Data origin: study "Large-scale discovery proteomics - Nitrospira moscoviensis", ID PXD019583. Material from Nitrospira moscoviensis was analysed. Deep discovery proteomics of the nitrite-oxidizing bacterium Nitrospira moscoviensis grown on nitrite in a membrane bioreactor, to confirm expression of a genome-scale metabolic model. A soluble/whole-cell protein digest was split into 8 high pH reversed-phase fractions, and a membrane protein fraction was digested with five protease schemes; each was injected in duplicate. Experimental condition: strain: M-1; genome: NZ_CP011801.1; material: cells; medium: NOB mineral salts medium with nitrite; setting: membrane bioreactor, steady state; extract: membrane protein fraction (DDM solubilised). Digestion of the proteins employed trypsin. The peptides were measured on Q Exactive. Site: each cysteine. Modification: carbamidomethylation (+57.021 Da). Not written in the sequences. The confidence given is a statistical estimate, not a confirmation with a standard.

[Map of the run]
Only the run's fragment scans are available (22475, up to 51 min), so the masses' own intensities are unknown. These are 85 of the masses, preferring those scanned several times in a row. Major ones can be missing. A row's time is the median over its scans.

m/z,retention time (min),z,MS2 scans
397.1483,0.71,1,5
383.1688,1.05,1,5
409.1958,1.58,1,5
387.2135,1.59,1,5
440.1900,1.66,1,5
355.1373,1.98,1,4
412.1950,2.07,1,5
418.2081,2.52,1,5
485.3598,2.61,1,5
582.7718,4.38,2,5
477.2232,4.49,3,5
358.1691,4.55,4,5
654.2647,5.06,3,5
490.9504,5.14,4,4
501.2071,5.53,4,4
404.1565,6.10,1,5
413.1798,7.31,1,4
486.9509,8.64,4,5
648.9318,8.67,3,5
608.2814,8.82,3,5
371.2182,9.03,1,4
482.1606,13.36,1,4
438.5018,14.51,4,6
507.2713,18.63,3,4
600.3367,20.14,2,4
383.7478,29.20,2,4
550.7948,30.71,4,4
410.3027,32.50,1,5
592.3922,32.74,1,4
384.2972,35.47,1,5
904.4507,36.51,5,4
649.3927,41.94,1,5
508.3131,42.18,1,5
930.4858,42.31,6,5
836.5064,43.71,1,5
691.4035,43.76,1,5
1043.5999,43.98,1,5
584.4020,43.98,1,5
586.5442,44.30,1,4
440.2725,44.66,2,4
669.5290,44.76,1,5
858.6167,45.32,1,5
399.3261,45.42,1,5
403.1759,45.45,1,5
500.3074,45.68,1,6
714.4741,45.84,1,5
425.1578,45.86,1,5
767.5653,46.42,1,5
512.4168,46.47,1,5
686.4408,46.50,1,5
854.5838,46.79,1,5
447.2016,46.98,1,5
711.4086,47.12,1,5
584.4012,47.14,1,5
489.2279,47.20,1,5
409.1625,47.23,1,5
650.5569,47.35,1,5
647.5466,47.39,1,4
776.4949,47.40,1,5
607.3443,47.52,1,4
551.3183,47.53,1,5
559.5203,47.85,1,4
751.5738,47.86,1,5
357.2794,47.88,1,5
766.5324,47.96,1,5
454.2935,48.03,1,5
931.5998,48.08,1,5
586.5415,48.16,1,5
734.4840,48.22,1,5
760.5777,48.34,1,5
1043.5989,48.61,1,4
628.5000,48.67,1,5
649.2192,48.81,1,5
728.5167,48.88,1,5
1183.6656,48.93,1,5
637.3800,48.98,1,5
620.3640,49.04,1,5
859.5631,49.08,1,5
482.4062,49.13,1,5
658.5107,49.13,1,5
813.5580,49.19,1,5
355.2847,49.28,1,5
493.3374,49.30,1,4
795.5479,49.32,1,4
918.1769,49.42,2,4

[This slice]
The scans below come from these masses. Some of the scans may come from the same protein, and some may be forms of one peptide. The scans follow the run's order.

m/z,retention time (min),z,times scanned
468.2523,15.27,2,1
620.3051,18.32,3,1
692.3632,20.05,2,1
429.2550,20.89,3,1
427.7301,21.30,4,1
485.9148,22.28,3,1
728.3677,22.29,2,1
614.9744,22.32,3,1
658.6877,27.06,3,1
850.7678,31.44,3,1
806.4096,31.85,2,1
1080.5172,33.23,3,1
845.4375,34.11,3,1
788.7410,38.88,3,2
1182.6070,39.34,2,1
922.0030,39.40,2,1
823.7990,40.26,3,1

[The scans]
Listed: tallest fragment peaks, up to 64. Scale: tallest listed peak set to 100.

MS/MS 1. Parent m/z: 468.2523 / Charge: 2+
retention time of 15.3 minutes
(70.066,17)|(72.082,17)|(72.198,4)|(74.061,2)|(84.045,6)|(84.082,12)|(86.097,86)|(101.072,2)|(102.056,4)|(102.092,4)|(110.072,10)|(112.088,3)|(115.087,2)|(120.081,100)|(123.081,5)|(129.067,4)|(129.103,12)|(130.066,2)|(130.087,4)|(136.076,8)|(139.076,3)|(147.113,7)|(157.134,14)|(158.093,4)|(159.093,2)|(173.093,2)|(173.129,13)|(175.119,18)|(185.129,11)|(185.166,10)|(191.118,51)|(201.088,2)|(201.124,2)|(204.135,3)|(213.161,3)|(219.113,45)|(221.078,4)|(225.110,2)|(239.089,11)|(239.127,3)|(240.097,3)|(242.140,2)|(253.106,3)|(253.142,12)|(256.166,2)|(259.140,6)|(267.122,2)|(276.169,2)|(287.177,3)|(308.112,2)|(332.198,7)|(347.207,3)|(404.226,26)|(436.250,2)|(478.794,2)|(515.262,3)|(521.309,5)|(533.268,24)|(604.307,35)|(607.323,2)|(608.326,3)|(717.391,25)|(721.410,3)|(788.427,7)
Peak labels:
74.061	imm. T
84.045	imm. E-H2O
86.097	imm. L/I
101.072	internal-GA-CO
102.056	imm. E
112.088	imm. R-NH3
120.081	imm. F
129.067	internal-GA
157.134	internal-AL-CO
158.093	y1-NH3
173.093	internal-AT
175.119	y1
185.129	internal-AL
191.118	a2
201.088	internal-AE
219.113	b2
256.166	internal-ALA
259.140	y2-NH3
276.169	y2
332.198	b3
347.207	y3
404.226	y4
515.262	y5-H2O
533.268	y5
604.307	y6
717.391	y7
788.427	y8
Peptide call: FALAEGATR (0.99)

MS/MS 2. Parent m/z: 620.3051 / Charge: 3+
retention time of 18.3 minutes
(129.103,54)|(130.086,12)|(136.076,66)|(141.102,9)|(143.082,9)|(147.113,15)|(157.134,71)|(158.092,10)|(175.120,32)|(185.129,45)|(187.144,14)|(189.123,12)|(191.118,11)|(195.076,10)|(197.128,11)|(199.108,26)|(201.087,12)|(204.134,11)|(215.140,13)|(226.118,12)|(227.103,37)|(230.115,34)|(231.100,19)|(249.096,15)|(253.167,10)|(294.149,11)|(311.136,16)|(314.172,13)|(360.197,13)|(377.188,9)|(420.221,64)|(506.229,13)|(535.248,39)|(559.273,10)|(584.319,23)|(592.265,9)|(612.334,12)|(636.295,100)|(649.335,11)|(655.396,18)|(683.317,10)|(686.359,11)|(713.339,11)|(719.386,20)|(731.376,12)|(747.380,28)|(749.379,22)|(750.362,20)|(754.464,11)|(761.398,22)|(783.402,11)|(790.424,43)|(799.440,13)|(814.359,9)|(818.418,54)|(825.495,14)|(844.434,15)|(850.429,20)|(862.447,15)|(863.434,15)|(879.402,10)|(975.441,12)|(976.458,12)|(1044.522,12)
Peak labels:
158.092	y1-NH3
175.120	y1
230.115	b2
420.221	y4
535.248	y5
636.295	y6
731.376	y7-H2O
749.379	y7
761.398	b6
844.434	b7-H2O
850.429	y8
862.447	b7
Peptide call: TQVRFETM[+15.9949]TLTDSTGR (0.99)
Probable co-eluting peptide: LREQGYAPEM[+15.9949]IEMM[+15.9949]K (3+, m/z 619.96): y1 147.113, y2 294.149, b5 584.319, b6 747.380, y6 814.359, b7 818.418

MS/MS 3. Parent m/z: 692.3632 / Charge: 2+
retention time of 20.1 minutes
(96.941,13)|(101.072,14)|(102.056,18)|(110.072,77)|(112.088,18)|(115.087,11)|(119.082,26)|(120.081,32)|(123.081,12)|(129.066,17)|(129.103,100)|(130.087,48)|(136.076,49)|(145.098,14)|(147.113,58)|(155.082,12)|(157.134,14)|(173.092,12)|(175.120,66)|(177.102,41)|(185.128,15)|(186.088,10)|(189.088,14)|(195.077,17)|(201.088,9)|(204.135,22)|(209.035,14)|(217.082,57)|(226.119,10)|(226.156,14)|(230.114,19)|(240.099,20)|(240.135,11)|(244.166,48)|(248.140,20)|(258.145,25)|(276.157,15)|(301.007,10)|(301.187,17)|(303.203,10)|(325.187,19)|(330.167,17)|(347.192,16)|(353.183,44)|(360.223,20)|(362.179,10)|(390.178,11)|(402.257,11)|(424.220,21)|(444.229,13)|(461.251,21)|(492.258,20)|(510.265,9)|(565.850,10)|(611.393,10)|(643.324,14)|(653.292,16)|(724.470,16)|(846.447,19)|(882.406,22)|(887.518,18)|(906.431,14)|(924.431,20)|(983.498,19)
Peak labels:
102.056	imm. E
110.072	imm. H
129.103	y1-H2O
130.087	y1-NH3
147.113	y1
189.088	a2
217.082	b2
258.145	y2-H2O
276.157	y2
330.167	b3
347.192	y3
492.258	y9^2
510.265	b10-H2O^2
653.292	b6
846.447	y8
906.431	b9-H2O
924.431	b9
983.498	y9
Peptide call: SELAHDVTALAEK (0.99)

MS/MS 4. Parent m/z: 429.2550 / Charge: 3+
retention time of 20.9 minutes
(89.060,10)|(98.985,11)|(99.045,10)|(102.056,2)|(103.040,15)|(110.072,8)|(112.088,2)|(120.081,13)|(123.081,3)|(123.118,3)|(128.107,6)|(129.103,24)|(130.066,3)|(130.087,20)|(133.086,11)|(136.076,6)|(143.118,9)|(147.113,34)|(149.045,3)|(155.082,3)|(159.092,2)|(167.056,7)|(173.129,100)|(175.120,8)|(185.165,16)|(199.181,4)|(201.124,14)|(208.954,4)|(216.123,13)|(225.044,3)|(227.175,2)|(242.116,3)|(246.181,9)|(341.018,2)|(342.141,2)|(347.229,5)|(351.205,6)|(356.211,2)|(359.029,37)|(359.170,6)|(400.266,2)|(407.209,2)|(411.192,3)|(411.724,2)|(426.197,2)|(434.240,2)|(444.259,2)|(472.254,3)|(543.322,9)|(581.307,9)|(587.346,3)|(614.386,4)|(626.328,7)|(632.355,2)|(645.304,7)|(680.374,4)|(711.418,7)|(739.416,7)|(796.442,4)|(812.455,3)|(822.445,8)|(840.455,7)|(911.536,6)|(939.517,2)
Peak labels:
112.088	imm. R-NH3
129.103	y1-H2O
130.087	y1-NH3
147.113	y1
173.129	a2
201.124	b2
246.181	y2
347.229	y3
359.170	internal-SDR
472.254	internal-LSDR
543.322	y10^2
614.386	y6
911.536	a9
939.517	b9
Peptide call: SLSDRLPGITVK (0.90)

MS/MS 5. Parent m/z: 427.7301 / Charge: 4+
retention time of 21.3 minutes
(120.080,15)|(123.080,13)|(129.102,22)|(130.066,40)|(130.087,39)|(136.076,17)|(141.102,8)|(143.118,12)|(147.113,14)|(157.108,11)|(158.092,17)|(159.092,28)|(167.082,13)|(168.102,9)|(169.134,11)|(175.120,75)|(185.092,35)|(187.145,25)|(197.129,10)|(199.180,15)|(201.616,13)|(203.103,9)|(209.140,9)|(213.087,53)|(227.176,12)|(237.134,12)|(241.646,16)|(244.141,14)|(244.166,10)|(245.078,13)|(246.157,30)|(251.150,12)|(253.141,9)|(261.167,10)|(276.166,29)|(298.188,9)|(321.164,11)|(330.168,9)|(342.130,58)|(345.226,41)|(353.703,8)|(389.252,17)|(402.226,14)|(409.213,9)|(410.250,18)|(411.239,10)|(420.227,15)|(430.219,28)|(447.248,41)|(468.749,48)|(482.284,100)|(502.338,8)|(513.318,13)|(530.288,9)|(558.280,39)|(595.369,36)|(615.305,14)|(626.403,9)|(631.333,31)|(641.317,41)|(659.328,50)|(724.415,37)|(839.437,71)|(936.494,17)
Peak labels:
157.108	y1-H2O
158.092	y1-NH3
159.092	imm. W
175.120	y1
185.092	internal-PD-CO
209.140	internal-HV-CO
213.087	internal-PD
237.134	internal-HV
241.646	y4^2
244.141	b2
245.078	internal-DE
246.157	y2
251.150	internal-IH
298.188	y5^2
321.164	b5-H2O^2
330.168	b5^2
342.130	internal-PDE
345.226	y3
353.703	y6-H2O^2
402.226	a3
420.227	y7^2
430.219	b3
468.749	y8^2
482.284	y4
530.288	a4
558.280	b4
595.369	y5
631.333	y11-NH3^2
641.317	b5-H2O
659.328	b5
724.415	y6
839.437	y7
936.494	y8
Peptide call: RSWQTLPDEIHVAR (0.99)

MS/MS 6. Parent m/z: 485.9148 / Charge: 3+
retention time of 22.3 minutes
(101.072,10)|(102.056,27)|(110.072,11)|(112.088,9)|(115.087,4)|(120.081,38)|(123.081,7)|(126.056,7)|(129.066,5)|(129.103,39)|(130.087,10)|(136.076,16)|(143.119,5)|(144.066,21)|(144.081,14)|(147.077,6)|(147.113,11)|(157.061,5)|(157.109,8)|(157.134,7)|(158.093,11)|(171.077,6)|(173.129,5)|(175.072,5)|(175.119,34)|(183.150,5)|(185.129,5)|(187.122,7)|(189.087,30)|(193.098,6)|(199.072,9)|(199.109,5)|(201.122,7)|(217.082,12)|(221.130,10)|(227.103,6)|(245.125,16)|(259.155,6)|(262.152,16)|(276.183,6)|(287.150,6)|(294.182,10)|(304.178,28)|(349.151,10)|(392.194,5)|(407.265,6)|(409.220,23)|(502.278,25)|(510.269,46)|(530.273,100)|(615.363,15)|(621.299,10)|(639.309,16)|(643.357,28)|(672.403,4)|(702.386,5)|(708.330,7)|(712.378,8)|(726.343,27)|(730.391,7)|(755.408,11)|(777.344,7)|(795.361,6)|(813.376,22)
Peak labels:
102.056	imm. E
112.088	imm. R-NH3
120.081	imm. F
144.081	b2-NH3^2
147.077	internal-SS-CO
157.061	internal-SS-H2O
157.109	y1-H2O
158.093	y1-NH3
175.072	internal-SS
175.119	y1
189.087	internal-SE-CO
199.072	internal-SE-H2O
199.109	internal-PE-CO
201.122	b3^2
217.082	internal-SE
227.103	internal-PE
245.125	y2-NH3
262.152	y2
276.183	a2
287.150	b2-NH3
304.178	b2
392.194	y3-NH3
409.220	y3
502.278	a4
510.269	y4
530.273	b4
615.363	a5
621.299	y5-H2O
639.309	y5
643.357	b5
708.330	y6-H2O
712.378	b6-H2O
726.343	y6
730.391	b6
795.361	y7-H2O
813.376	y7
Peptide call: RFPELSSETFSR (0.99)

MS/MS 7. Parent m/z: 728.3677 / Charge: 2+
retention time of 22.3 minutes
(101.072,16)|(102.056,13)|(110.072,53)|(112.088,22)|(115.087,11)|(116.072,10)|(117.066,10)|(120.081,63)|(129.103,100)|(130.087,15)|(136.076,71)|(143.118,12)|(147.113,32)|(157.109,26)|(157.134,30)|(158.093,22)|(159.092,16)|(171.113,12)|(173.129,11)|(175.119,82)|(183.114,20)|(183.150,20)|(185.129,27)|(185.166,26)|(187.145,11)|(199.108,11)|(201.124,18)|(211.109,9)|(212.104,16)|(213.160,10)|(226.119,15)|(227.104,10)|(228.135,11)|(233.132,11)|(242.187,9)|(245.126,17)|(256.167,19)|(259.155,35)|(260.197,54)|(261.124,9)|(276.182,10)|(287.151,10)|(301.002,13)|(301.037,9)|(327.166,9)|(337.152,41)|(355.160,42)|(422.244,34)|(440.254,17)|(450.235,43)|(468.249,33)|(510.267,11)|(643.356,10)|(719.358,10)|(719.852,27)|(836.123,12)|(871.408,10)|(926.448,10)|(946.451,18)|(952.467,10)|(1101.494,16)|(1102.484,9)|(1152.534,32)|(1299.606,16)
Same neutral mass as scan 6, in a different charge state and at about the same time. The peaks in common include that scan's b5, y1 and y4.
Peak labels:
120.081	imm. F
158.093	y1-NH3
175.119	y1
245.126	y2-NH3
276.182	a2
287.151	b2-NH3
355.160	y6-NH3^2
510.267	y4
643.356	b5
719.358	precursor-H2O^2
719.852	precursor-NH3^2
926.448	y8
946.451	b8
1152.534	y10
1299.606	y11
Peptide call: RFPELSSETFSR (0.99)

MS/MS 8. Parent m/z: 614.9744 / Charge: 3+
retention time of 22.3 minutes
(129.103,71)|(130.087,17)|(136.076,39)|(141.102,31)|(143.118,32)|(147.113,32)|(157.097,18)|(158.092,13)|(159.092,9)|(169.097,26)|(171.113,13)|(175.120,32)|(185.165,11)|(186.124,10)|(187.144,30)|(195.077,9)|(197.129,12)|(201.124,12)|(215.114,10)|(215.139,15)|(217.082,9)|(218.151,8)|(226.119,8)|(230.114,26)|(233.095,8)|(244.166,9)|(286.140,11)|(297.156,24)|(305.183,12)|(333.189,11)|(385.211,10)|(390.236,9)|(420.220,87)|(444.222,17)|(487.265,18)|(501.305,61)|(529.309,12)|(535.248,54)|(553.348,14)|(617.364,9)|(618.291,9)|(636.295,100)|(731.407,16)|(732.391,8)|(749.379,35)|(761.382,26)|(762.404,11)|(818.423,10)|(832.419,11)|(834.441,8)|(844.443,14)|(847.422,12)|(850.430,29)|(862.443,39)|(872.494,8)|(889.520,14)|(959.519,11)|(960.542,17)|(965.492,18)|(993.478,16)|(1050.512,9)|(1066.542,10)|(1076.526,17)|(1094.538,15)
Relative to scan 2, the neutral mass is about 15.99 Da lighter. Recurring here: scan 2's b2, b7, y1, y4, y5, y6, y7 and y8.
Peak labels:
158.092	y1-NH3
175.120	y1
187.144	internal-TL-CO
197.129	internal-TL-H2O
215.114	y2-NH3
215.139	internal-TL
217.082	internal-TD
230.114	b2
233.095	internal-TM
333.189	y3
420.220	y4
535.248	y5
618.291	y6-H2O
636.295	y6
749.379	y7
832.419	y8-H2O
850.430	y8
862.443	b7
965.492	a8
993.478	b8
1066.542	a9
1076.526	b9-H2O
1094.538	b9
Peptide call: TQVRFETMTLTDSTGR (0.99)
Probable co-eluting peptide: VGLDLNGAVAATK (2+, m/z 614.85): y1 147.113, b2 157.097, b4 385.211, y4 390.236, y7 617.364, y8 731.407, y10 959.519

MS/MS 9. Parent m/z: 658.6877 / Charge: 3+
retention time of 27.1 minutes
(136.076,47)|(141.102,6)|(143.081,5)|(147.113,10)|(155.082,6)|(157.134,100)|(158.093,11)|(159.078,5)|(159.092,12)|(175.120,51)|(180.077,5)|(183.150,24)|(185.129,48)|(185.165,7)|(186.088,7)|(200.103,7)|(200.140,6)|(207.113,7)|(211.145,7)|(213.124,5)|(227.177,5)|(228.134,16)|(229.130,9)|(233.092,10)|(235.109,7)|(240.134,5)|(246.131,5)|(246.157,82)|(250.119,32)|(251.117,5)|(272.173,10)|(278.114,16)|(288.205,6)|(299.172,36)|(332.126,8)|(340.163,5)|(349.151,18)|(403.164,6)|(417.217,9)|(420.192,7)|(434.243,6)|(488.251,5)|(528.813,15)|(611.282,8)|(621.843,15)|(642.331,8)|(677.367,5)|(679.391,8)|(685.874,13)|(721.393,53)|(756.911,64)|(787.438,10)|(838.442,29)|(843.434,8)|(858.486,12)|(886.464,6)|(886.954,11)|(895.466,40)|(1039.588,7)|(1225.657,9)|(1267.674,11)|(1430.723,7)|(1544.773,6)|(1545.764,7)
Peak labels:
136.076	imm. Y
143.081	internal-AA
157.134	a2
158.093	y1-NH3
175.120	y1
185.129	b2
186.088	internal-QG
200.103	internal-AQ
200.140	internal-LN-CO
207.113	internal-YA-CO
228.134	internal-LN
229.130	y2-NH3
235.109	internal-YA
246.157	y2
250.119	internal-NY-CO
278.114	internal-NY
299.172	b3
349.151	internal-NYA
420.192	internal-NYAA
528.813	y9^2
621.843	y11^2
677.367	y12-NH3^2
685.874	y12^2
721.393	y13^2
756.911	y14^2
787.438	y7
838.442	y15^2
886.464	y16-H2O^2
886.954	y16-NH3^2
895.466	y16^2
1039.588	y9-NH3
1225.657	y11-NH3
Peptide call: ALNYAAQGELREALVEAR (0.99)

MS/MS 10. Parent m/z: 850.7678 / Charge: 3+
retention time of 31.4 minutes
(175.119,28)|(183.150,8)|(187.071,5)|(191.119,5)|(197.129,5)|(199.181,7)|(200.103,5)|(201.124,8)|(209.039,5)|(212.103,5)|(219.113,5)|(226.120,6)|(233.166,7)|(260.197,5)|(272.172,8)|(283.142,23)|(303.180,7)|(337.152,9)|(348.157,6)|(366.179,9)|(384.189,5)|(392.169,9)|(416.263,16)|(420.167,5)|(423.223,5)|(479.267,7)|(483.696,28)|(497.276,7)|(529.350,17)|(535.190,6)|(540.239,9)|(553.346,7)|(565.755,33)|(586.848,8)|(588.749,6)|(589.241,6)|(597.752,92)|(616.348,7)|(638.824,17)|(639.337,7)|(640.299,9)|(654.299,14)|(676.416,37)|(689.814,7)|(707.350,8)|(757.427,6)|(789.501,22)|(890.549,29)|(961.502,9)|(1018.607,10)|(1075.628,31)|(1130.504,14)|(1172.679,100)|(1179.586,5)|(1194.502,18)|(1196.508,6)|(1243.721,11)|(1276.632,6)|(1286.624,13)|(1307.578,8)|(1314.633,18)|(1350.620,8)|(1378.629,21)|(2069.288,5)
Peak labels:
175.119	y1
226.120	internal-APG
283.142	internal-PGQ
303.180	y2
384.189	internal-PGQT
392.169	a5
416.263	y3
420.167	b5
483.696	b9^2
497.276	internal-PGQTL
529.350	y4
535.190	b6
540.239	b10^2
586.848	y10^2
588.749	b11-H2O^2
589.241	b11-NH3^2
597.752	b11^2
654.299	b12^2
676.416	y5
689.814	b13^2
789.501	y6
890.549	y7
1018.607	y8
1075.628	y9
1130.504	b11-CH4SO
1172.679	y10
1179.586	b22-H2O^2
1194.502	b11
1243.721	y11
1307.578	b12
1350.620	a13
1378.629	b13
Peptide call: [-17.0265]-QGGGHDRQM[+15.9949]LDLAPGQTLFLIQR (0.99)

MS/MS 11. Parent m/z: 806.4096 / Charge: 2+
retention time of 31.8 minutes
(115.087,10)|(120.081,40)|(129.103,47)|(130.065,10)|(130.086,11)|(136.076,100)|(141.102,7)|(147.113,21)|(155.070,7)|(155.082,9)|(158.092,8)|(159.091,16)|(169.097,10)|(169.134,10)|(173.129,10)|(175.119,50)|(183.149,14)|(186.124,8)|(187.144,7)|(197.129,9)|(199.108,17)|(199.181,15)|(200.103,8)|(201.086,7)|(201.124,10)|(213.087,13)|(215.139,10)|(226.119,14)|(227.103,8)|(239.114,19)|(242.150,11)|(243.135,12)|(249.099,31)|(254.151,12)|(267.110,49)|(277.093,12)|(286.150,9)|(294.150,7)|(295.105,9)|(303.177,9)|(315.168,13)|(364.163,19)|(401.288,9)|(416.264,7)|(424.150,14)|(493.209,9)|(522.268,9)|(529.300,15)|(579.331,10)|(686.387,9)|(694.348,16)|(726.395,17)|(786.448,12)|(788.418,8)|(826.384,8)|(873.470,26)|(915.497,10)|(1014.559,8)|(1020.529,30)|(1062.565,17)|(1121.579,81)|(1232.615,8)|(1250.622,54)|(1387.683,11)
Peak labels:
120.081	imm. F
158.092	y1-NH3
175.119	y1
197.129	a2
401.288	y3
694.348	y12^2
786.448	y7
826.384	b7
915.497	y8
1062.565	y9
1387.683	y12
Peptide call: [-17.0265]-QLTSHFEAAQDLLR (0.90)

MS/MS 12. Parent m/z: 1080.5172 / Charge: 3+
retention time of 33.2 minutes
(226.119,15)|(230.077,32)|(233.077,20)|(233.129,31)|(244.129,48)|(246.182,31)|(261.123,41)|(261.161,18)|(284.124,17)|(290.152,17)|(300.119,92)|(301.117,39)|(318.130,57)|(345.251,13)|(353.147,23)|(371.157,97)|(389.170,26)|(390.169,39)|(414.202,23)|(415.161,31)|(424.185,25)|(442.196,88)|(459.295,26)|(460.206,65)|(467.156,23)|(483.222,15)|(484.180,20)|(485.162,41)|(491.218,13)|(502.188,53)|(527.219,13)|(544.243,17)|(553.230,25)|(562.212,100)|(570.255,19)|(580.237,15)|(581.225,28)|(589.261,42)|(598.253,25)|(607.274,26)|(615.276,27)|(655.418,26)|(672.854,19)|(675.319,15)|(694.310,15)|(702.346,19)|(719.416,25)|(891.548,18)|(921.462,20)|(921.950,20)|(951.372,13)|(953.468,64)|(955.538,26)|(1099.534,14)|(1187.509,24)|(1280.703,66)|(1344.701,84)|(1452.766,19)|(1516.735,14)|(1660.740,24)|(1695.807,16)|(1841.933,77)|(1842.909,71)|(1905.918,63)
Peak labels:
226.119	internal-TAA-H2O
230.077	internal-ND
233.129	internal-PY-CO
244.129	internal-TAA
246.182	y2
261.123	internal-PY
261.161	internal-FL
290.152	internal-AAF
300.119	b3-H2O
301.117	internal-DNA
318.130	b3
345.251	y3
371.157	b4-H2O
389.170	b4
390.169	internal-PYE
414.202	internal-DNAL
415.161	internal-NDNA
442.196	b5-H2O
459.295	y4
460.206	b5
589.261	b6-H2O
607.274	b6
655.418	y6-CH4SO
672.854	y11^2
702.346	b7-H2O
719.416	y6
891.548	y8-CH4SO
921.462	y16-CH4SO^2
953.468	y16^2
955.538	y8
1280.703	y11-CH4SO
1344.701	y11
1905.918	y16
Peptide call: SETAAFLSNDNALPYEGDPYEHVM[+15.9949]INVVK (0.90)

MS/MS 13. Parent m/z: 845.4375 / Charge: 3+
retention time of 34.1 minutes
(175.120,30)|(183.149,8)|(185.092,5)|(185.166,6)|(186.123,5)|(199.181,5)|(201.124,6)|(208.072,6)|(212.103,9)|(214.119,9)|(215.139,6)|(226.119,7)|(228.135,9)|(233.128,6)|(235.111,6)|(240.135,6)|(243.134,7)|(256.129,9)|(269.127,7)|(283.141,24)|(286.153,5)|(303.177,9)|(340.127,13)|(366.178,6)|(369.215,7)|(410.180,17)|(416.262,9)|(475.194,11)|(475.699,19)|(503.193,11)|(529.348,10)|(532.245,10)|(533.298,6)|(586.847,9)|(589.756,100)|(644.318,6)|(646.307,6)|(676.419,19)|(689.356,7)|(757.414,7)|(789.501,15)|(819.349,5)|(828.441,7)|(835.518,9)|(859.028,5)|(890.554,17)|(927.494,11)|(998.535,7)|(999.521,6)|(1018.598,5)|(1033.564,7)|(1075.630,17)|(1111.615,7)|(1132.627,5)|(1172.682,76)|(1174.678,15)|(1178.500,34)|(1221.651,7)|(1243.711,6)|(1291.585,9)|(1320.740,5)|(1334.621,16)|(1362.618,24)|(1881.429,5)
Relative to scan 10, the neutral mass is about 15.99 Da lighter. Shared peaks include that scan's y5, y6, y7, y8, y9, y10, y10^2 and y11. Shifted by that mass, divided by the ion's charge: scan 10's b9^2 to 475.699, b10^2 to 532.245, b11 to 1178.500, b11^2 to 589.756, b12 to 1291.585.
Peak labels:
175.120	y1
208.072	b3-H2O
215.139	internal-TL
226.119	internal-APG
283.141	internal-PGQ
286.153	y2-NH3
303.177	y2
410.180	b8^2
416.262	y3
475.699	b9^2
529.348	y4
532.245	b10^2
586.847	y10^2
589.756	b11^2
646.307	b12^2
676.419	y5
789.501	y6
819.349	b8
890.554	y7
1018.598	y8
1075.630	y9
1172.682	y10
1178.500	b11
1243.711	y11
1291.585	b12
1362.618	b13
Peptide call: [-17.0265]-QGGGHDRQMLDLAPGQTLFLIQR (0.99)

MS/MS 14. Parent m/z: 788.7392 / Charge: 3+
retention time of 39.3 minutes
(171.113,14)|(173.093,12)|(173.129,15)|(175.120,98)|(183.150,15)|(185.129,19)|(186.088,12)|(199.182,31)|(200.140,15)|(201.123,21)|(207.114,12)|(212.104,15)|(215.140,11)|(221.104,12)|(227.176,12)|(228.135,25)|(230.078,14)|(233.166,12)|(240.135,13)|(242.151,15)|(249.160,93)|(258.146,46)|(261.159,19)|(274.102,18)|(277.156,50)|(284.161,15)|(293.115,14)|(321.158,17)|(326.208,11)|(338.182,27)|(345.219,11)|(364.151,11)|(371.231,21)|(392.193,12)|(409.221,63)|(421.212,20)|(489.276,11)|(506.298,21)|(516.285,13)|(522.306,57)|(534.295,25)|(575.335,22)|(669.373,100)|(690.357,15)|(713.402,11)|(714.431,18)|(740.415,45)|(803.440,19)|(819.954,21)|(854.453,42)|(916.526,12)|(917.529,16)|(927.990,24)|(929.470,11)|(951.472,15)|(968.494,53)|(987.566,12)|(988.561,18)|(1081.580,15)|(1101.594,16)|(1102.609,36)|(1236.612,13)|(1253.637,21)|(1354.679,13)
Peak labels:
171.113	internal-GI
173.093	internal-AT
173.129	internal-LS-CO
175.120	y1
185.129	internal-IA
186.088	internal-NA
199.182	internal-IL-CO
200.140	internal-LN-CO
201.123	internal-LS
227.176	internal-IL
228.135	internal-LN
233.166	internal-FI-CO
240.135	internal-LSG-H2O
249.160	a2
258.146	internal-LSG
261.159	internal-FI
274.102	internal-TGD
277.156	b2
293.115	internal-YE
321.158	y2-NH3
338.182	y2
364.151	internal-YEA
371.231	internal-LSGI
392.193	y3-NH3
409.221	y3
421.212	b4
506.298	a5
516.285	b5-H2O
522.306	y4
534.295	b5
669.373	y5
740.415	y6
854.453	y7
951.472	y8-NH3
968.494	y8
1081.580	y9
1236.612	y11-NH3
1253.637	y11
1354.679	y12
Peptide call: YLSGILYEATGDLNNAFIAYR (0.99)

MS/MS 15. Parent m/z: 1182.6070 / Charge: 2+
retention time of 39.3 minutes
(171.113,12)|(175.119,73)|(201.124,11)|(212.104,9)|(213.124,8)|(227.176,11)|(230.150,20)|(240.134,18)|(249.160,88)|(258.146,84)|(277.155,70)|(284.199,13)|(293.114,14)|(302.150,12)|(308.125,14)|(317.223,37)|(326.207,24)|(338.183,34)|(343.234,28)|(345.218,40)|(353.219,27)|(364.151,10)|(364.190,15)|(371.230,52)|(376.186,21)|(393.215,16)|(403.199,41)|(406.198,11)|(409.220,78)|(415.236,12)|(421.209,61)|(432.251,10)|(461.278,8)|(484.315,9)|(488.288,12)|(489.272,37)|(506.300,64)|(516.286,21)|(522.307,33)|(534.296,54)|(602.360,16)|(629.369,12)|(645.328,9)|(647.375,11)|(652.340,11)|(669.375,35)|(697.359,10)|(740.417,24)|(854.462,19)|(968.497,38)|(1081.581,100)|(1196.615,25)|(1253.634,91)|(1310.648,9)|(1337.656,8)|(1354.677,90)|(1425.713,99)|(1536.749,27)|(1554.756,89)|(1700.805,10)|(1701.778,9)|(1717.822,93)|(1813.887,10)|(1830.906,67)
Same neutral mass as scan 14, at another charge and at about the same time. Shared peaks include that scan's y4, y5, y6, y7, y8, y9, y11 and y12.
Peak labels:
171.113	internal-GI
175.119	y1
201.124	internal-LS
227.176	internal-IL
240.134	internal-LSG-H2O
249.160	a2
258.146	internal-LSG
277.155	b2
284.199	internal-GIL
293.114	internal-YE
338.183	y2
364.151	internal-YEA
364.190	b3
371.230	internal-LSGI
393.215	a4
403.199	b4-H2O
406.198	internal-LYE
409.220	y3
421.209	b4
506.300	a5
516.286	b5-H2O
522.307	y4
534.296	b5
629.369	b6-H2O
647.375	b6
652.340	y5-NH3
669.375	y5
740.417	y6
854.462	y7
968.497	y8
1081.581	y9
1196.615	y10
1253.634	y11
1337.656	y12-NH3
1354.677	y12
1425.713	y13
1536.749	y14-H2O
1554.756	y14
1700.805	y15-NH3
1717.822	y15
1813.887	y16-NH3
1830.906	y16
Peptide call: YLSGILYEATGDLNNAFIAYR (0.90)

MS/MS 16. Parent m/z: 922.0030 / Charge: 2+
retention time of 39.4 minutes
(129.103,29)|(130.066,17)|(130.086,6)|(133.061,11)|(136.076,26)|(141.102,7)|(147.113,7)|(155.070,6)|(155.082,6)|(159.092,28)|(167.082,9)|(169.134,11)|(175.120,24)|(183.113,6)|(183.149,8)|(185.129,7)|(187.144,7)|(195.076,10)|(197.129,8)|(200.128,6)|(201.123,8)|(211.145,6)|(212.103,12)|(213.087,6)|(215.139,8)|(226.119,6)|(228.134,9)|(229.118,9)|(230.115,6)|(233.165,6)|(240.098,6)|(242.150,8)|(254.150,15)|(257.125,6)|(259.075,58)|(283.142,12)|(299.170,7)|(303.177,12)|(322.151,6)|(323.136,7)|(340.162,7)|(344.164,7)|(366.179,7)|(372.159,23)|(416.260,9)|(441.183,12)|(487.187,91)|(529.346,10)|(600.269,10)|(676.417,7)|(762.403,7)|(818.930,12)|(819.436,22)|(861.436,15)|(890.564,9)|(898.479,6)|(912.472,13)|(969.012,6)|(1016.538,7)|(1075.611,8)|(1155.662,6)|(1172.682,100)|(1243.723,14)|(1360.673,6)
Compared with scan 10, this peptide measures about 707.29 Da lighter. Recurring here: that scan's y1, y2, y3, y4, y5, y10 and y11.
Peak labels:
155.082	internal-PG
175.120	y1
185.129	internal-LA
187.144	internal-TL-CO
195.076	b2-CH4SO
197.129	internal-TL-H2O
201.123	internal-LD-CO
212.103	internal-QT-H2O
215.139	internal-TL
226.119	internal-APG
229.118	internal-LD
230.115	internal-QT
242.150	internal-IQ
259.075	b2
283.142	internal-PGQ
303.177	y2
344.164	a3
372.159	b3
416.260	y3
487.187	b4
529.346	y4
600.269	b5
676.417	y5
1155.662	y10-NH3
1172.682	y10
1243.723	y11
Peptide call: [-17.0265]-QM[+15.9949]LDLAPGQTLFLIQR (0.90)

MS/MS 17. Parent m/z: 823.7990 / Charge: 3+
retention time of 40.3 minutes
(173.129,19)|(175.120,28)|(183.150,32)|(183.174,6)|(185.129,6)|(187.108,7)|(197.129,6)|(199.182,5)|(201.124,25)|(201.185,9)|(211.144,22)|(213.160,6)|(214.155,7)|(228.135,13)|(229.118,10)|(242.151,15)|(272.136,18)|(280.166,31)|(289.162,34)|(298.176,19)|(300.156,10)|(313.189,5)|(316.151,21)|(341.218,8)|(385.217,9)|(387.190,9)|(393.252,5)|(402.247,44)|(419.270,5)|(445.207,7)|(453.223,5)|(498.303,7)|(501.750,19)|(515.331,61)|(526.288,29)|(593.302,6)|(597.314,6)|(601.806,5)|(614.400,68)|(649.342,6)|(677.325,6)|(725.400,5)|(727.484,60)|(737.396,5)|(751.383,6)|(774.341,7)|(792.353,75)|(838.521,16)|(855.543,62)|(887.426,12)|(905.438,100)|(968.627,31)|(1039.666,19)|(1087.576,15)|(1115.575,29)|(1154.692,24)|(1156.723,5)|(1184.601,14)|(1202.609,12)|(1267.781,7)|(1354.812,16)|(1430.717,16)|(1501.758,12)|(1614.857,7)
Peak labels:
173.129	internal-IS-CO
175.120	y1
183.150	internal-LP-CO
185.129	internal-AL
201.124	internal-IS
211.144	internal-LP
213.160	internal-LV
214.155	internal-LQ-CO
228.135	internal-LN
229.118	internal-LD
242.151	internal-LQ
272.136	y2-NH3
280.166	internal-PIS-H2O
289.162	y2
298.176	internal-PIS
300.156	internal-LDA
313.189	internal-ALQ
316.151	internal-SLD
341.218	internal-QLV
385.217	y3-NH3
387.190	internal-SLDA
402.247	y3
453.223	b7^2
498.303	y4-NH3
501.750	b8^2
515.331	y4
526.288	internal-PISLD
601.806	b10^2
614.400	y5
649.342	b11-H2O^2
677.325	b5
727.484	y6
751.383	b13^2
774.341	b6-H2O
792.353	b6
838.521	y7-NH3
855.543	y7
887.426	b7-H2O
905.438	b7
968.627	y8
1039.666	y9
1087.576	a9
1115.575	b9
1154.692	y10
1184.601	b10-H2O
1202.609	b10
1267.781	y11
1354.812	y12
1430.717	b12
1501.758	b13
Peptide call: EDRYLDLPISLDALQLVLLNR (0.99)

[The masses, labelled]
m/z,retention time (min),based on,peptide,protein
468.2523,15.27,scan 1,FALAEGATR,Uncharacterized protein (A0A0K2GF38)
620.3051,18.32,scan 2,TQVRFETM[+15.9949]TLTDSTGR,Uncharacterized protein (A0A0K2GF38)
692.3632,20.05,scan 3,SELAHDVTALAEK,Uncharacterized protein (A0A0K2GF38)
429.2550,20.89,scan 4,SLSDRLPGITVK,Uncharacterized protein (A0A0K2GF38)
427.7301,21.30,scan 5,RSWQTLPDEIHVAR,Uncharacterized protein (A0A0K2GF38)
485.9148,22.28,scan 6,RFPELSSETFSR,Uncharacterized protein (A0A0K2GF38)
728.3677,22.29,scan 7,RFPELSSETFSR,Uncharacterized protein (A0A0K2GF38)
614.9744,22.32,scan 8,TQVRFETMTLTDSTGR,Uncharacterized protein (A0A0K2GF38)
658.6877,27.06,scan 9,ALNYAAQGELREALVEAR,Uncharacterized protein (A0A0K2GF38)
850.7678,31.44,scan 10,[-17.0265]-QGGGHDRQM[+15.9949]LDLAPGQTLFLIQR,Uncharacterized protein (A0A0K2GF38)
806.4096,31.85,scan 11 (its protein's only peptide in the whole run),[-17.0265]-QLTSHFEAAQDLLR,DUF5667 domain-containing protein (A0A0K2G948) (rests on one peptide)
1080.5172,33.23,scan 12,SETAAFLSNDNALPYEGDPYEHVM[+15.9949]INVVK,Uncharacterized protein (A0A0K2GF38)
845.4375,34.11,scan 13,[-17.0265]-QGGGHDRQMLDLAPGQTLFLIQR,Uncharacterized protein (A0A0K2GF38)
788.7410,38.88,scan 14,YLSGILYEATGDLNNAFIAYR,Uncharacterized protein (A0A0K2GF38)
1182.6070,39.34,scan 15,YLSGILYEATGDLNNAFIAYR,Uncharacterized protein (A0A0K2GF38)
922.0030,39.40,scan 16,[-17.0265]-QM[+15.9949]LDLAPGQTLFLIQR,Uncharacterized protein (A0A0K2GF38)
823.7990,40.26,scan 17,EDRYLDLPISLDALQLVLLNR,Uncharacterized protein (A0A0K2GF38)

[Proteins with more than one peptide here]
- Scans 1, 2, 3, 4, 5, 6, 7, 8, 9, 10, 12, 13, 14, 15, 16 and 17: 12 peptides of Uncharacterized protein (NITMOv2_3176, A0A0K2GF38). These scans cover residues 103-149, 176-196, 240-251, 271-291, 327-342, 348-372, 381-389, 424-437 and 456-478 of its 481 residues.